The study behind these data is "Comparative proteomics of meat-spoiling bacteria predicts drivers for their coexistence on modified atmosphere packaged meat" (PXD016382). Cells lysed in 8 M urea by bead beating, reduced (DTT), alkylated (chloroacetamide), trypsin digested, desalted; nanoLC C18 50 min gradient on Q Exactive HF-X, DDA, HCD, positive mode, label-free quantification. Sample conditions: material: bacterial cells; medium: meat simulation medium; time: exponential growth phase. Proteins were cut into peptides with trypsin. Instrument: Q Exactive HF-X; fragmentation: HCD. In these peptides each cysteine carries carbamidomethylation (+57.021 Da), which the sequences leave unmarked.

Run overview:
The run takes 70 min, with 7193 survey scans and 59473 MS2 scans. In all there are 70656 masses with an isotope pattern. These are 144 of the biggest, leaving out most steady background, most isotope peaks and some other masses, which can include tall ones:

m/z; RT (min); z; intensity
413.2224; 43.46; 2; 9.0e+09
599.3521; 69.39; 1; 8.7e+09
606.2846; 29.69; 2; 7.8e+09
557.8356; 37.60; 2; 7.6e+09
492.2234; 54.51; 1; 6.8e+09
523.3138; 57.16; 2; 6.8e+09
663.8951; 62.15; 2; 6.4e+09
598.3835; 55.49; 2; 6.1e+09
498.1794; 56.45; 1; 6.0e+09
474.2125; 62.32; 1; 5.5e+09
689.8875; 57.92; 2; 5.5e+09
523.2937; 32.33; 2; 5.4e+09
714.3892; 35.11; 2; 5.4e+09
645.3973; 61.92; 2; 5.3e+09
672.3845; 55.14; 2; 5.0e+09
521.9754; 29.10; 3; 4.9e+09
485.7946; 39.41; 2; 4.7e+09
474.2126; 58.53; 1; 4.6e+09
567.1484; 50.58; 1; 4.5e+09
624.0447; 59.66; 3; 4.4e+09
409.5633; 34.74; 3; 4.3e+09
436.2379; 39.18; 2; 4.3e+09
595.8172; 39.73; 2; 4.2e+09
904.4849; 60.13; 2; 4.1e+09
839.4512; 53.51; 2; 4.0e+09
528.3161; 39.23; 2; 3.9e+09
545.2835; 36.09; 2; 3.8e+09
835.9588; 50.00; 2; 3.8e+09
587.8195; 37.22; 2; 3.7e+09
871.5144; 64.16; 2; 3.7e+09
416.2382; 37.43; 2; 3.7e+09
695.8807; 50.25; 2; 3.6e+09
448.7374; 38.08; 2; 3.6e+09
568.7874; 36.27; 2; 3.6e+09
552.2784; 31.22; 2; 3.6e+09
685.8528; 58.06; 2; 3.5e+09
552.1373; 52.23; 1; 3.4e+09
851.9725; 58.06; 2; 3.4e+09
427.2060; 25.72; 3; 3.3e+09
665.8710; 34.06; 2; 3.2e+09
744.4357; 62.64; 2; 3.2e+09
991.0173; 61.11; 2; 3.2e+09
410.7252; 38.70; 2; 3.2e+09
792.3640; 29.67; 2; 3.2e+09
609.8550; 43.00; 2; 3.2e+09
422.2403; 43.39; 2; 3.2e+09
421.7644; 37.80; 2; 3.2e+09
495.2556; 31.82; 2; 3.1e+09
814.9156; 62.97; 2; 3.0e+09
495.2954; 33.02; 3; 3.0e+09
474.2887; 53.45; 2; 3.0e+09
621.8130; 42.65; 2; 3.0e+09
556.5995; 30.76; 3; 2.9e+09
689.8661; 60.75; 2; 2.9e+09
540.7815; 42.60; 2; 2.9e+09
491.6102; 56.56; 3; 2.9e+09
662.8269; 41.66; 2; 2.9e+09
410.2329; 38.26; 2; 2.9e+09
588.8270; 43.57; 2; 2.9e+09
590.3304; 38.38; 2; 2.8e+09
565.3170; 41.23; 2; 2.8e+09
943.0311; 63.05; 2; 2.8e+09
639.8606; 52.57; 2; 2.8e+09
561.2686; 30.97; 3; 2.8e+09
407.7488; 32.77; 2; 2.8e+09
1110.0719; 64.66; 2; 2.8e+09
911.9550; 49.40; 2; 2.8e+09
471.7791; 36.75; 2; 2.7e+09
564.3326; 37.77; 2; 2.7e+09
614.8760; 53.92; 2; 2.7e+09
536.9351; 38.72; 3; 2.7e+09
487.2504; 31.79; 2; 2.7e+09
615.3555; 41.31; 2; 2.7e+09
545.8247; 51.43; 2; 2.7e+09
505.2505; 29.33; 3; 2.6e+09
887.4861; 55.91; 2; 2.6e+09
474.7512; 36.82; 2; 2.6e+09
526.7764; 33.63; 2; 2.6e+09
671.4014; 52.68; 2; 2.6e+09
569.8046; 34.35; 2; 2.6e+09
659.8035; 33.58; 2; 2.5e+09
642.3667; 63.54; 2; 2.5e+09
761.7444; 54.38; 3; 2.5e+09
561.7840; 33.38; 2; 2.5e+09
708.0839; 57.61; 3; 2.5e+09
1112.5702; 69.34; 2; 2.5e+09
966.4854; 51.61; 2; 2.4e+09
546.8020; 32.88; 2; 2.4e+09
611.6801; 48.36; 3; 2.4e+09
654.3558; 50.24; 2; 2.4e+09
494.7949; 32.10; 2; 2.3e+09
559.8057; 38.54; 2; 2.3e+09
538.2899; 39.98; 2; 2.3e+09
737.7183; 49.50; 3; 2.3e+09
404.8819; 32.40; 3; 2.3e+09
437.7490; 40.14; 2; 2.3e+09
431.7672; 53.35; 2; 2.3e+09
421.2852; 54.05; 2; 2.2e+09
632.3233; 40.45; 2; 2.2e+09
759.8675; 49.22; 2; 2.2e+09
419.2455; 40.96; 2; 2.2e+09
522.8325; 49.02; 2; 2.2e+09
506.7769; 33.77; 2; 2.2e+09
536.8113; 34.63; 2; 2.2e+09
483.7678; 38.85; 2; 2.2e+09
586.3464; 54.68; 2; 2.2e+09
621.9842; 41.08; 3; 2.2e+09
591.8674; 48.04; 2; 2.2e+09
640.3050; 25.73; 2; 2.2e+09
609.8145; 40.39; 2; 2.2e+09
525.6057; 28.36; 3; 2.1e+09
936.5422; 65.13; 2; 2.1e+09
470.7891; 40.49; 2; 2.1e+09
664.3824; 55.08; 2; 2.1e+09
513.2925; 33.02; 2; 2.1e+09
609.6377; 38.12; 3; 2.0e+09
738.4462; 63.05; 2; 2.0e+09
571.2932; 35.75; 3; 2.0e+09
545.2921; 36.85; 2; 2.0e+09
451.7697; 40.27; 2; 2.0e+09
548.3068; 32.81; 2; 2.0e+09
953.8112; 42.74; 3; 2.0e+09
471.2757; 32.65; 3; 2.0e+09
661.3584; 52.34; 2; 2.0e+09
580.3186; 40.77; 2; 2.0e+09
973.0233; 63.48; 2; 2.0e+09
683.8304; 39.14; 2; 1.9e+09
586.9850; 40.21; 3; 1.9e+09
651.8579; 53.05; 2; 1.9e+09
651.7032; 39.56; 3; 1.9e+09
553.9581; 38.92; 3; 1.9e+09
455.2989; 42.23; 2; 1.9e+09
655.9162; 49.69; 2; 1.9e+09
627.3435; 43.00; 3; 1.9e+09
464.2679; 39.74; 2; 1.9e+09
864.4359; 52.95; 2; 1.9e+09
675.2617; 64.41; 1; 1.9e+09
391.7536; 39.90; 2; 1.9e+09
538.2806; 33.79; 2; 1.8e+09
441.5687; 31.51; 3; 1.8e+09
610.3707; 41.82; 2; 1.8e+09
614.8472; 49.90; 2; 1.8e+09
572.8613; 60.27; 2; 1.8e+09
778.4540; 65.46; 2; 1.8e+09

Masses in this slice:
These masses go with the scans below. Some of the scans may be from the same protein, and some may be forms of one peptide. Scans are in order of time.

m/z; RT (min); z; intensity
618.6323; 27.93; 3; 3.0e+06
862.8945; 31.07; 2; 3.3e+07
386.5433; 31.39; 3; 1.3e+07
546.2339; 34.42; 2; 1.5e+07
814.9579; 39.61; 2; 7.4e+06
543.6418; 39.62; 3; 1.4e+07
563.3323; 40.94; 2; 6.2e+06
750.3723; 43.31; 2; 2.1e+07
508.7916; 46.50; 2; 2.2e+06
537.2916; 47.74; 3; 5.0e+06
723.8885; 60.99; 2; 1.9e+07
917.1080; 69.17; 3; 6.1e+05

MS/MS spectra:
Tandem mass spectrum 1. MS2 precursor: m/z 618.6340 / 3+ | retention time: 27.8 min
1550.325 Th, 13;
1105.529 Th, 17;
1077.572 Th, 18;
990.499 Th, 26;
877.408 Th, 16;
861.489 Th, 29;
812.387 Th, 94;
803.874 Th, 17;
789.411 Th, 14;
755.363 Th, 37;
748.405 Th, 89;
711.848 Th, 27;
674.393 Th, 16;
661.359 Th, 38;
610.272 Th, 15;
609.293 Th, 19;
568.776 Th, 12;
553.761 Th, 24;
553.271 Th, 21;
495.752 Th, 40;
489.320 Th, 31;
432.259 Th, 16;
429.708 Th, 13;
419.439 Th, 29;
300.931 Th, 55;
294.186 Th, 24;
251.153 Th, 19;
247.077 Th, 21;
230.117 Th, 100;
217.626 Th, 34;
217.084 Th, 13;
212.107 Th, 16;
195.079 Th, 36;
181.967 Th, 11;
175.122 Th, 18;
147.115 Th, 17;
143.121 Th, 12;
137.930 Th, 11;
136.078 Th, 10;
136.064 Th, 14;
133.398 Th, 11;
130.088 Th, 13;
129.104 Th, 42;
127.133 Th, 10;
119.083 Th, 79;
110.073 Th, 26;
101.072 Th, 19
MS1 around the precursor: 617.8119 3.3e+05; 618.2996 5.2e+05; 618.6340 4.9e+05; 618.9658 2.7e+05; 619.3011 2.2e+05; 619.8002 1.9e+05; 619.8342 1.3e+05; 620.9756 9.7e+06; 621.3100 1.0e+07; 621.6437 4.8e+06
Top candidate: TQNSTDESEISGDSVRK with an M+1 precursor (high, 99%)
What each peak is:
y1 147.115
y4 489.320
y7 748.405
y8 861.489
y10 1077.572
y13++ 711.848
y14++ 755.363
y15++ 812.387
b2 230.117
y1-H2O 129.104
y1-NH3 130.088
y15-NH3++ 803.874
b2-H2O 212.107
int(TD) 217.084
immonium Q 101.072

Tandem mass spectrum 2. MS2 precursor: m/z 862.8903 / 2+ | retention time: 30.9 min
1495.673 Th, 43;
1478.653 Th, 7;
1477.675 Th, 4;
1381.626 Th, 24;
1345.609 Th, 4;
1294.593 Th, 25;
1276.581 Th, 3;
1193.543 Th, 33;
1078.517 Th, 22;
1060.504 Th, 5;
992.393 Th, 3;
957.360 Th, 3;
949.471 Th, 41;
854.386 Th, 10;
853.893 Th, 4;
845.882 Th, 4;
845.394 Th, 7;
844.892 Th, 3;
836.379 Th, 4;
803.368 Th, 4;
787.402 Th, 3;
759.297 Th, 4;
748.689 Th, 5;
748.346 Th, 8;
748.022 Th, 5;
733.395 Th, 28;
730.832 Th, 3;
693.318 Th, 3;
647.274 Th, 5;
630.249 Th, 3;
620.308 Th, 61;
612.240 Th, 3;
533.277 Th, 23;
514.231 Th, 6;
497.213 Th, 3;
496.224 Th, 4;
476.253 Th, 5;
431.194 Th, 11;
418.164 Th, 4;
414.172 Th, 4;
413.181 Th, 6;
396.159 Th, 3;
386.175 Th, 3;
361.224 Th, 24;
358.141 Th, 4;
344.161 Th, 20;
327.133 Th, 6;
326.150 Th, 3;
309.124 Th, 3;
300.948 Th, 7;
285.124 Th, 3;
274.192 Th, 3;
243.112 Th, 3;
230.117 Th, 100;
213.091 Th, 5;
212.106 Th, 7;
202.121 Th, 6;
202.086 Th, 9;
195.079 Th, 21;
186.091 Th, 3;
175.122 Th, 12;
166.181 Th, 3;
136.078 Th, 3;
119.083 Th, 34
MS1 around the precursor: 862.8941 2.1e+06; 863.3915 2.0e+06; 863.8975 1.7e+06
Top candidate: TQNSTDESEISGDSVR (fairly high, 90%)
What each peak is:
y1 175.122
y2 274.192
y3 361.224
y4 476.253
y5 533.277
y6 620.308
y7 733.395
y9 949.471
y10 1078.517
y11 1193.543
y12 1294.593
y13 1381.626
y14 1495.673
y14++ 748.346
b2 230.117
b3 344.161
b4 431.194
b6 647.274
b9 992.393
y10-H2O 1060.504
y12-H2O 1276.581
y14-NH3 1478.653
y15-H2O++ 803.368
b2-H2O 212.106
b2-NH3 213.091
b3-H2O 326.150
b3-NH3 327.133
b4-H2O 413.181
b4-NH3 414.172
b5-H2O 514.231
b6-NH3 630.249
b7-NH3 759.297
a2 202.121
prec-H2O++ 853.893
prec-NH3++ 854.386
int(NS) 202.086
int(QN) 243.112
int(NSTD) 418.164

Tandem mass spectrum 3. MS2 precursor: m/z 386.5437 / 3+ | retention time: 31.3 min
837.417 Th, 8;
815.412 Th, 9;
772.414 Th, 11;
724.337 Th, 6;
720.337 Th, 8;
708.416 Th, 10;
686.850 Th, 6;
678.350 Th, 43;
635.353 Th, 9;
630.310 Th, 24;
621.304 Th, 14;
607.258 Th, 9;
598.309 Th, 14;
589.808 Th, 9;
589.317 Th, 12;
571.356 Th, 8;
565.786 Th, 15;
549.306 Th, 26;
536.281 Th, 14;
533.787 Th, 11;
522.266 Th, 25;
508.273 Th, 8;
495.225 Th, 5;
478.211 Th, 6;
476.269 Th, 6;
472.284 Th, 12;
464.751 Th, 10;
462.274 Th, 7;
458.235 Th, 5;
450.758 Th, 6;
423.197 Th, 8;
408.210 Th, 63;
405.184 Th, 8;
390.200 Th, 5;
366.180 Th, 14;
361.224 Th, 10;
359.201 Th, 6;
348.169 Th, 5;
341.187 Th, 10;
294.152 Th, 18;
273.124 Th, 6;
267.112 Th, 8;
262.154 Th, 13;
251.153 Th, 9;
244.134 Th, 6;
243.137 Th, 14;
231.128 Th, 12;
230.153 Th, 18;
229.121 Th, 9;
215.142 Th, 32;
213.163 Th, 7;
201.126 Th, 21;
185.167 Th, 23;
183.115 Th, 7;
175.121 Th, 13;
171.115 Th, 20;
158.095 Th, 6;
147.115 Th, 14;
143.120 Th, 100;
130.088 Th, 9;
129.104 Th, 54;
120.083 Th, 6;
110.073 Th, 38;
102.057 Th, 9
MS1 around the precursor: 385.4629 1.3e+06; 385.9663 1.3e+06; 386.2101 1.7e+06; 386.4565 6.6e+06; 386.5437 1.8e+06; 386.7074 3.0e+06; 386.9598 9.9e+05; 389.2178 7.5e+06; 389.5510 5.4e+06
Top candidate: LDIHESTVSR with an M+1 precursor (high, 99%)
What each peak is:
y1 175.121
y2 262.154
y3 361.224
y4 462.274
y5 549.306
y6 678.350
y7 815.412
y7++ 408.210
y8++ 464.751
y9++ 522.266
b2 229.121
y1-NH3 158.095
a2 201.126
int(DIH) 366.180
int(DIHE) 495.225
immonium E 102.057
immonium H 110.073

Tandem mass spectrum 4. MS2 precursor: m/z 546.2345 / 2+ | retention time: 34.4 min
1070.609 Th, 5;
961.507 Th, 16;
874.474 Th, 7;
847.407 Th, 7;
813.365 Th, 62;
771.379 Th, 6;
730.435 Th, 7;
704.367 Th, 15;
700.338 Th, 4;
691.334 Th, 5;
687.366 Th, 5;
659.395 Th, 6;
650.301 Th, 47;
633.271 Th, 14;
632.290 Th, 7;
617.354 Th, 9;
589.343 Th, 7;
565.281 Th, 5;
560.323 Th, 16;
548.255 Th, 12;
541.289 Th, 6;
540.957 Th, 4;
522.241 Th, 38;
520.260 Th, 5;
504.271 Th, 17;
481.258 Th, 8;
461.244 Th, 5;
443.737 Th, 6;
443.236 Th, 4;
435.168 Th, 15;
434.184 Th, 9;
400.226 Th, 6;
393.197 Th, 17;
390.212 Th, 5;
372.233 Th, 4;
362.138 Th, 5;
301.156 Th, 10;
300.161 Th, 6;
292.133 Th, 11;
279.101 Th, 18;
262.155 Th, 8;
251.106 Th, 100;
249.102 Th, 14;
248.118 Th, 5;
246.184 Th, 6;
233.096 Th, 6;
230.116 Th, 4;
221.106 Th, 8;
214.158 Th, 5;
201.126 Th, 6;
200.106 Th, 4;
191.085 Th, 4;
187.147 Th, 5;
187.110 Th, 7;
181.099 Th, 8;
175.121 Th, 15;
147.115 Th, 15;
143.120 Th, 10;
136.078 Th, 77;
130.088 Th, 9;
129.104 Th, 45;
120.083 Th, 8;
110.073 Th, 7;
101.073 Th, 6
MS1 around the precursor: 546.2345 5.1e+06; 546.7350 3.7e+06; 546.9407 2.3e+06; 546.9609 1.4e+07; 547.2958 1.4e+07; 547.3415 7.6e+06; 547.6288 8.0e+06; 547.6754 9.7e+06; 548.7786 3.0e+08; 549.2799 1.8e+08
Top candidate: DYYQEMSR (high, 99%)
What each peak is:
y1 175.121
y2 262.155
y3 393.197
y4 522.241
y5 650.301
y6 813.365
b2 279.101
y5-H2O 632.290
y5-NH3 633.271
a2 251.106
int(YQ) 292.133
immonium Q 101.073
immonium Y 136.078
Probably mixed in: QHADLISGIDKENAK, 3+, precursor 546.96. Ions: y1 147.115, y4 461.244, b5 565.281, y5 589.343, y6 704.367, y8 874.474, y9 961.507

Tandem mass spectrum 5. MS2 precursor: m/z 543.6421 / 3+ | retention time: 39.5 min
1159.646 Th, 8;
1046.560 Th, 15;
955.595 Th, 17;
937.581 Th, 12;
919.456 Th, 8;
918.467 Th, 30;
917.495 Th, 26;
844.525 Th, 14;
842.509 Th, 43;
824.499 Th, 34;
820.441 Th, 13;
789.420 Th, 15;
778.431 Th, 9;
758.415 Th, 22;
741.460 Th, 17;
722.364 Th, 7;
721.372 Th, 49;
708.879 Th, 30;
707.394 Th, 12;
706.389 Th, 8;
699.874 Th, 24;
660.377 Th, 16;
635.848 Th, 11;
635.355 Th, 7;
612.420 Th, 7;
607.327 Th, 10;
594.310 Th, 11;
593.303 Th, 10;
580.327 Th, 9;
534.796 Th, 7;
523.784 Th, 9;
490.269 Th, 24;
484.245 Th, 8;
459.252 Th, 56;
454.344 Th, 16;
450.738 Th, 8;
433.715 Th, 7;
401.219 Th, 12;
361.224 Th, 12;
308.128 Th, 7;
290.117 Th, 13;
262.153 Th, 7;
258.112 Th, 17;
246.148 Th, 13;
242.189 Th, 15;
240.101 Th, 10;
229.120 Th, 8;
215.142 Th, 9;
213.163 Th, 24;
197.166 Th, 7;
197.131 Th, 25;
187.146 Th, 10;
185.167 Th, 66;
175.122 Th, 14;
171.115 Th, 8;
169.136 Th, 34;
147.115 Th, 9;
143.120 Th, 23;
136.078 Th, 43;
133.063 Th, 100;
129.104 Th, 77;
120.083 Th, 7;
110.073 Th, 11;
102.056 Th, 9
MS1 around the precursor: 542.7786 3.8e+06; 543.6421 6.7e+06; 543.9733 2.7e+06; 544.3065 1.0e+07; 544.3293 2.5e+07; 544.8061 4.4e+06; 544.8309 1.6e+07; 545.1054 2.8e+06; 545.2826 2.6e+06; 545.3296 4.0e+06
Top candidate: IVEQLKEEGIEVSR (high, 99%)
What each peak is:
y1 175.122
y2 262.153
y3 361.224
y4 490.269
y6 660.377
y7 789.420
y8 918.467
y9 1046.560
y9++ 523.784
y10 1159.646
y10++ 580.327
y12++ 708.879
y13++ 758.415
b2 213.163
y11-H2O++ 635.355
y11-NH3++ 635.848
y12-H2O++ 699.874
a2 185.167
immonium E 102.056
Probably mixed in: KILVSAETIN, 2+, precursor 544.33. Ions: y1 133.063, b2 242.189, y2 246.148, b4 454.344, b6 612.420, b7 741.460, b8 842.509, b9 955.595

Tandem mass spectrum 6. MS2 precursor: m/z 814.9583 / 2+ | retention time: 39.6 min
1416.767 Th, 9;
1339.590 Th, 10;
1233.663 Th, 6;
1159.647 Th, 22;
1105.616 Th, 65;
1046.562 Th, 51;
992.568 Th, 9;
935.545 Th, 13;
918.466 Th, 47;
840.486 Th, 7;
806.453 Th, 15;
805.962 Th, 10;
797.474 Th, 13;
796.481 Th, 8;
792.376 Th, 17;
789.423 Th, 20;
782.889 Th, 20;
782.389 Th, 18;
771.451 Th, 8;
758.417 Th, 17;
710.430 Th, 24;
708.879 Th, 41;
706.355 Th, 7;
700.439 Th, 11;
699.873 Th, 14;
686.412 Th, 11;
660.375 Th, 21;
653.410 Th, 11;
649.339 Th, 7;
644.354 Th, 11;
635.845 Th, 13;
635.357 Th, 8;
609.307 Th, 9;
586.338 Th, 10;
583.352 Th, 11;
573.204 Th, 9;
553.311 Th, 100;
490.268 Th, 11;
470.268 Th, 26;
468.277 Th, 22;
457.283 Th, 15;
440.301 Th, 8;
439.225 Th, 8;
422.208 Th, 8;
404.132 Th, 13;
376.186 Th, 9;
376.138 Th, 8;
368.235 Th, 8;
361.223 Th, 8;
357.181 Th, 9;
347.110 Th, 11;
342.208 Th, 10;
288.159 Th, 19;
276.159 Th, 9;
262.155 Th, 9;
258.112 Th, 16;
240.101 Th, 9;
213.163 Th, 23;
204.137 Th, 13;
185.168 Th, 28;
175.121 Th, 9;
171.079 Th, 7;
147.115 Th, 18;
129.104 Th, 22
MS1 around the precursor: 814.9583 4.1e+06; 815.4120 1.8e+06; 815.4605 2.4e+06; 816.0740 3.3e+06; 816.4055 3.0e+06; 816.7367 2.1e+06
The same neutral mass as scan 5, at another charge and at about the same time. The peaks in common include scan 5's y4, y6, y7, y8, y9, y10, y12++ and y13++.
Top candidate: IVEQLKEEGIEVSR (high, 99%)
What each peak is:
y1 175.121
y2 262.155
y3 361.223
y4 490.268
y6 660.375
y7 789.423
y8 918.466
y9 1046.562
y10 1159.647
y11++ 644.354
y12++ 708.879
y13++ 758.417
b2 213.163
b3 342.208
b4 470.268
b5 583.352
b7 840.486
y11-H2O++ 635.357
y11-NH3++ 635.845
y12-H2O++ 699.873
a2 185.168
int(VEQ) 357.181

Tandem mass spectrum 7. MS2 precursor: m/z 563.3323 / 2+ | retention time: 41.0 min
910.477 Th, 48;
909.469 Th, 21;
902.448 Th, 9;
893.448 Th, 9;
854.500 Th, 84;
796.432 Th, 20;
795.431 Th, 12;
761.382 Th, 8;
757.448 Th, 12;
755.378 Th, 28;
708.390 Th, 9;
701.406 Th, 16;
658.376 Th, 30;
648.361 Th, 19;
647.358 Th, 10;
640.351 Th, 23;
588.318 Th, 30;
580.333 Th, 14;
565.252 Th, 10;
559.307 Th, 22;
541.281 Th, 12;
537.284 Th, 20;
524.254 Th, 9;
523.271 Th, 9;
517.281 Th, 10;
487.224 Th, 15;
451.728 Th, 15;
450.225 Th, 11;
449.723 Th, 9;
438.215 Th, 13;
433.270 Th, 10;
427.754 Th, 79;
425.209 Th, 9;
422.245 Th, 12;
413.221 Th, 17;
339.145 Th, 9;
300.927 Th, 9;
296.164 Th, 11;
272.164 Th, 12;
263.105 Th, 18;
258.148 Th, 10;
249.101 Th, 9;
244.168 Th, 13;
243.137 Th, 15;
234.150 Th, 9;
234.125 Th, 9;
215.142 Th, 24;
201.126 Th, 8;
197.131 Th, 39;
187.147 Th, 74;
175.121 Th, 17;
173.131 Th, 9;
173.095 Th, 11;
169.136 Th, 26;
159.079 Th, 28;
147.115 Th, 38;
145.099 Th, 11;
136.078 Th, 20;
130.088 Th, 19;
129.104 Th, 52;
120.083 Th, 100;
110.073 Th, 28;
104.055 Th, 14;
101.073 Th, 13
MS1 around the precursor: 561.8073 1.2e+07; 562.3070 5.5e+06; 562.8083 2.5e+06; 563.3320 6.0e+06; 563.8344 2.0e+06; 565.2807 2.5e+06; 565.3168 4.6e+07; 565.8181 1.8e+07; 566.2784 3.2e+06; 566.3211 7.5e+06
Top candidate: TGLPVVHFQK (high, 99%)
What each peak is:
y1 147.115
y3 422.245
y4 559.307
y5 658.376
y6 757.448
y7 854.500
y7++ 427.754
b2 159.079
b3 272.164
y1-H2O 129.104
y1-NH3 130.088
y2-NH3 258.148
a3 244.168
int(PVVHF) 580.333
int(PVVHFQ) 708.390
immonium Q 101.073
immonium H 110.073
immonium F 120.083

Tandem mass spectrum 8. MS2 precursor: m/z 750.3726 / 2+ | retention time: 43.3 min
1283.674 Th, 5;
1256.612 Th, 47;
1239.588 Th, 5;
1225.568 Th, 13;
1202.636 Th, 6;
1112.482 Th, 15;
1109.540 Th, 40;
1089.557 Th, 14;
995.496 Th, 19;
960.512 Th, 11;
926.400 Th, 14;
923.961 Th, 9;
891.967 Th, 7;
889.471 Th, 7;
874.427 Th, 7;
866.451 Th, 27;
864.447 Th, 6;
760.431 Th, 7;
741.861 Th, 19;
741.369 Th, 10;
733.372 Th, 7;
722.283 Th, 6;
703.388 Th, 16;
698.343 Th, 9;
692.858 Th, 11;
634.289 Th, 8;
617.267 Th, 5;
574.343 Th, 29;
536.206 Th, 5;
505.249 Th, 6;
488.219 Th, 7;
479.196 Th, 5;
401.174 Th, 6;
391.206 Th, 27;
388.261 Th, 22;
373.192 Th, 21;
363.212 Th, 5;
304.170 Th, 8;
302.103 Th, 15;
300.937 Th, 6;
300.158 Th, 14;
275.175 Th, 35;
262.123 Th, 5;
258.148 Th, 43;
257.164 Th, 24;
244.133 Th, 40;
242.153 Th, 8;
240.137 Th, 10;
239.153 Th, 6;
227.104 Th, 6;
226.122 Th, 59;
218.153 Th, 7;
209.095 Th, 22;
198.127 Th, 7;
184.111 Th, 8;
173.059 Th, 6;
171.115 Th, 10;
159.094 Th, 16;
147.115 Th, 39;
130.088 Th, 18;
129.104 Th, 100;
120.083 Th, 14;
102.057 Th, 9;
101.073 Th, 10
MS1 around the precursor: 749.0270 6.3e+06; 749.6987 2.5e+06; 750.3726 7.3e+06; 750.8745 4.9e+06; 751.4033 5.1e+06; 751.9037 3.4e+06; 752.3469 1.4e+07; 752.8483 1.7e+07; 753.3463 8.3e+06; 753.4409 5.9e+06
Top candidate: DKFNEYEWIQK (high, 99%)
What each peak is:
y1 147.115
y2 275.175
y3 388.261
y4 574.343
y5 703.388
y6 866.451
y7 995.496
y8 1109.540
y9 1256.612
y10++ 692.858
b2 244.133
b3 391.206
b4 505.249
b5 634.289
b7 926.400
b8 1112.482
b9 1225.568
y1-H2O 129.104
y1-NH3 130.088
y2-H2O 257.164
y2-NH3 258.148
y9-NH3 1239.588
b2-H2O 226.122
b2-NH3 227.104
b3-H2O 373.192
b4-NH3 488.219
b5-NH3 617.267
prec-H2O++ 741.369
prec-NH3++ 741.861
int(IQ) 242.153
int(FN) 262.123
int(YEW) 479.196
int(NEYE) 536.206
immonium Q 101.073
immonium E 102.057
immonium F 120.083
immonium W 159.094

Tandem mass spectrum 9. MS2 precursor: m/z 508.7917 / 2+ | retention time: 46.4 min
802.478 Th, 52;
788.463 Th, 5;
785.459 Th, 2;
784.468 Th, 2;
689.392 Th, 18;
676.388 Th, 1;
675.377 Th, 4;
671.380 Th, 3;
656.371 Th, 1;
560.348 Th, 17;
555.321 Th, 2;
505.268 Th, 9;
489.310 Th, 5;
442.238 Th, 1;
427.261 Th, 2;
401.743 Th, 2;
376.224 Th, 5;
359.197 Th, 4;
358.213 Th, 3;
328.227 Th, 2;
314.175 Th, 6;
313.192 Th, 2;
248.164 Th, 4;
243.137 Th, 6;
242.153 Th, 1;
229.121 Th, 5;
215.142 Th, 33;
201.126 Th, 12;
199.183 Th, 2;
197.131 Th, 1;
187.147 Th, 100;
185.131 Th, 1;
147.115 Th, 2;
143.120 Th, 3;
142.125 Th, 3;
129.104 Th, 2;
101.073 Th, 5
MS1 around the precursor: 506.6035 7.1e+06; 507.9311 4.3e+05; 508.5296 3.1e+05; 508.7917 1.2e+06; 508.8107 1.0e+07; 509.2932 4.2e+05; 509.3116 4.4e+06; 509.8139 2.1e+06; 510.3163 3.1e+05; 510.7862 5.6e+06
Top candidate: DILGIPSSSK (fairly high, 90%)
What each peak is:
y1 147.115
y5 505.268
y7 675.377
y8 788.463
b2 229.121
y1-H2O 129.104
a2 201.126

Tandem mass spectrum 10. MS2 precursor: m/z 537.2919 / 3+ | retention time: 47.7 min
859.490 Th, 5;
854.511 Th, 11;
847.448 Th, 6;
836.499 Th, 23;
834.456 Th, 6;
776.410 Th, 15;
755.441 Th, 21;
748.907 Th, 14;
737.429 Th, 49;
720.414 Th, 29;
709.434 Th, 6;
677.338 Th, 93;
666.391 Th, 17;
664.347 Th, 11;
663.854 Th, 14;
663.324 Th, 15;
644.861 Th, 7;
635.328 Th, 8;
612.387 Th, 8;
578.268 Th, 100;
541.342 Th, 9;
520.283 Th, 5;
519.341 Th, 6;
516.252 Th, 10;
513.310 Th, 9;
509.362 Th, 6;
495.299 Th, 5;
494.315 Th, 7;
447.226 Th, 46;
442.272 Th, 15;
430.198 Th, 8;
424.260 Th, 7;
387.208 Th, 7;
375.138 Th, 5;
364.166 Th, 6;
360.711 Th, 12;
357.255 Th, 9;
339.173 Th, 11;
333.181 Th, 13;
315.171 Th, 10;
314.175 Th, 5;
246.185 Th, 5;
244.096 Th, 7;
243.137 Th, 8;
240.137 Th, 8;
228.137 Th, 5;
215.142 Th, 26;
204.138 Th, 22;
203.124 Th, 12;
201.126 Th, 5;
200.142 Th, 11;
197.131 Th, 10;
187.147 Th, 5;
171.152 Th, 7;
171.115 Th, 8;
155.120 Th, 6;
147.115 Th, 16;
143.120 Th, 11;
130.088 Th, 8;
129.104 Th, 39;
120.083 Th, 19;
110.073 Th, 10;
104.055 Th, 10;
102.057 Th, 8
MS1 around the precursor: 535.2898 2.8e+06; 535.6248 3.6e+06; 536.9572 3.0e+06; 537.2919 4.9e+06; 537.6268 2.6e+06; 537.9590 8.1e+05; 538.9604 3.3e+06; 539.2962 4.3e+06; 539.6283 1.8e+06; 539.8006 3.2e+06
Top candidate: [Gln->pyro-Glu]-QKEFFLNPEHPIK (medium, 65%); [Gln->pyro-Glu]-QKEFFINPEHPIK (very low, 30%)
Leucine and isoleucine cannot be told apart here.
What each peak is for the first candidate:
y1 147.115
y3 357.255
y4 494.315
y6 720.414
y6++ 360.711
y7 834.456
b2 240.137
b4 516.252
b5 663.324
b6 776.410
y1-H2O 129.104
y1-NH3 130.088
a5 635.328
int(PEH) 364.166
immonium E 102.057
immonium H 110.073
immonium F 120.083

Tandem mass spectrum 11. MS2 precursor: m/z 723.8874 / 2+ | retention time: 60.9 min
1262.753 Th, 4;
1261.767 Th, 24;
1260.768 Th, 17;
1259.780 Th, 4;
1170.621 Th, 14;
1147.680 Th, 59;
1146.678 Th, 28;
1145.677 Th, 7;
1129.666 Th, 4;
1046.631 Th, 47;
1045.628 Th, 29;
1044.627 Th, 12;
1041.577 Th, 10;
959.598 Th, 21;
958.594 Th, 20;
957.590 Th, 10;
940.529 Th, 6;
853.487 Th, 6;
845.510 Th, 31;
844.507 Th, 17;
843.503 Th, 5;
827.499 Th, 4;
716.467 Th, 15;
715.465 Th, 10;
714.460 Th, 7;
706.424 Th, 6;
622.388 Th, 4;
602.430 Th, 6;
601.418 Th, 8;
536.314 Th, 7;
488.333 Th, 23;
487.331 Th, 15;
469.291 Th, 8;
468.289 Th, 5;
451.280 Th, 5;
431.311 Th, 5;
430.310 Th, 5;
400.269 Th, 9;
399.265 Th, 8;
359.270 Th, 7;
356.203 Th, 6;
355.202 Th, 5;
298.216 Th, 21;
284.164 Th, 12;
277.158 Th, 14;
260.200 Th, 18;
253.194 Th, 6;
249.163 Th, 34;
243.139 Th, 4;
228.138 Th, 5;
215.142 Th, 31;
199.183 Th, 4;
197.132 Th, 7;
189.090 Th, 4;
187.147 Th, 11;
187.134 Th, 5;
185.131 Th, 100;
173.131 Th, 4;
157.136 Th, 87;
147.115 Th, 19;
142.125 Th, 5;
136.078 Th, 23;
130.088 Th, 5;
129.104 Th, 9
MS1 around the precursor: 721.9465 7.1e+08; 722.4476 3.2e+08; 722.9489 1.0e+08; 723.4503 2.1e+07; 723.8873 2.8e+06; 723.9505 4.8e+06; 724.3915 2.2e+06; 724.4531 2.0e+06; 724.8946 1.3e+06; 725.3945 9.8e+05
Top candidate: YLETSFGIFELK (high, 99%)
What each peak is:
y1 147.115
y2 260.200
y4 536.314
y6 706.424
y7 853.487
y8 940.529
y9 1041.577
y10 1170.621
b2 277.158
y1-H2O 129.104
y1-NH3 130.088
a2 249.163
immonium Y 136.078

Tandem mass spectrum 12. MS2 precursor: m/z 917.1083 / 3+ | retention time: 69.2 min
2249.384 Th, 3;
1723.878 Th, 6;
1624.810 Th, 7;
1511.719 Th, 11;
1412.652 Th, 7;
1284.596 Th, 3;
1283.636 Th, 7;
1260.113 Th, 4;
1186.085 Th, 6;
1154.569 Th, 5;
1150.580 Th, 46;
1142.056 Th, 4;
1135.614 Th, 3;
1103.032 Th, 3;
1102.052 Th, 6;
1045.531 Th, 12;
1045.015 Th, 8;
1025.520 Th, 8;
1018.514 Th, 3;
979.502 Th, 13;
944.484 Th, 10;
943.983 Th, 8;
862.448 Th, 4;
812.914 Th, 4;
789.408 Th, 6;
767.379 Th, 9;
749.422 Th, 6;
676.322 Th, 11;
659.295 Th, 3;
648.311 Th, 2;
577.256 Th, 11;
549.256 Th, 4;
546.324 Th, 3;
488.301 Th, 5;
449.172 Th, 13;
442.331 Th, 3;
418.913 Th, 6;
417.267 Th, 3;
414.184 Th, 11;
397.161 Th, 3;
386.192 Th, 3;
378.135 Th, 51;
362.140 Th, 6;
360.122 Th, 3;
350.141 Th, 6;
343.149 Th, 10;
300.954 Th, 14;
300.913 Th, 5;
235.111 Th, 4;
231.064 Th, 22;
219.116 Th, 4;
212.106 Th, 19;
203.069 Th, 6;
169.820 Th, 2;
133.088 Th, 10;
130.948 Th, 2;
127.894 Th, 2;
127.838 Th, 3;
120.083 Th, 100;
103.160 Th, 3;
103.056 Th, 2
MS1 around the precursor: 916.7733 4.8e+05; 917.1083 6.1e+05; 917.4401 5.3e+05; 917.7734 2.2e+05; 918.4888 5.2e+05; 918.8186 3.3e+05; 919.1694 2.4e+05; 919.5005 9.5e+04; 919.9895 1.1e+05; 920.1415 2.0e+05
Top candidate: DDFAPNMAYVIVEEEFENFANRK with an M+1 precursor (high, 99%)
What each peak is:
y3 417.267
y4 488.301
y6 749.422
y8 1025.520
y9 1154.569
y10 1283.636
y11 1412.652
y12 1511.719
y13 1624.810
y13++ 812.914
y14 1723.878
y14++ 862.448
y15++ 943.983
y16++ 979.502
y17++ 1045.015
y18++ 1102.052
y19++ 1150.580
y20++ 1186.085
b2 231.064
b3 378.135
b4 449.172
y19-NH3++ 1142.056
b3-H2O 360.122
a2 203.069
a3 350.141
int(PN) 212.106
int(FA) 219.116
int(AY) 235.111
int(PNM) 343.149
int(APNM) 414.184
int(PNMAYV) 676.322
immonium F 120.083
y15++ iso1 944.484

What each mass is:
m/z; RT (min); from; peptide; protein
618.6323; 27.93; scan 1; TQNSTDESEISGDSVRK with an M+1 precursor; RNA polymerase factor sigma-54 (A0A7Z8D0V0)
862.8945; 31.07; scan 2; TQNSTDESEISGDSVR; RNA polymerase factor sigma-54 (A0A7Z8D0V0)
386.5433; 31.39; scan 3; LDIHESTVSR with an M+1 precursor; RNA polymerase factor sigma-54 (A0A7Z8D0V0)
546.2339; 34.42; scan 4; DYYQEMSR; RNA polymerase factor sigma-54 (A0A7Z8D0V0)
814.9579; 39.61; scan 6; IVEQLKEEGIEVSR; RNA polymerase factor sigma-54 (A0A7Z8D0V0)
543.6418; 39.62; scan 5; IVEQLKEEGIEVSR; RNA polymerase factor sigma-54 (A0A7Z8D0V0)
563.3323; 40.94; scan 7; TGLPVVHFQK; RNA polymerase factor sigma-54 (A0A7Z8D0V0)
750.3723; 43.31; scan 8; DKFNEYEWIQK; RNA polymerase factor sigma-54 (A0A7Z8D0V0)
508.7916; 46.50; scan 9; DILGIPSSSK; RNA polymerase factor sigma-54 (A0A7Z8D0V0)
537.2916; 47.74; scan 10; [Gln->pyro-Glu]-QKEFFLNPEHPIK (I or L uncertain); RNA polymerase factor sigma-54 (A0A7Z8D0V0)
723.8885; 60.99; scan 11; YLETSFGIFELK; RNA polymerase factor sigma-54 (A0A7Z8D0V0)
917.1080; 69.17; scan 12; DDFAPNMAYVIVEEEFENFANRK with an M+1 precursor; RNA polymerase factor sigma-54 (A0A7Z8D0V0)

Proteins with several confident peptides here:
- Scans 1, 2, 3, 4, 5, 6, 7, 8, 9, 10, 11 and 12: 11 peptides of RNA polymerase factor sigma-54 (CKN69_00535, A0A7Z8D0V0). These scans cover residues 176-198, 260-277, 289-299, 319-331, 342-351, 357-368, 382-398, 418-431 and 439-448 of its 453 residues.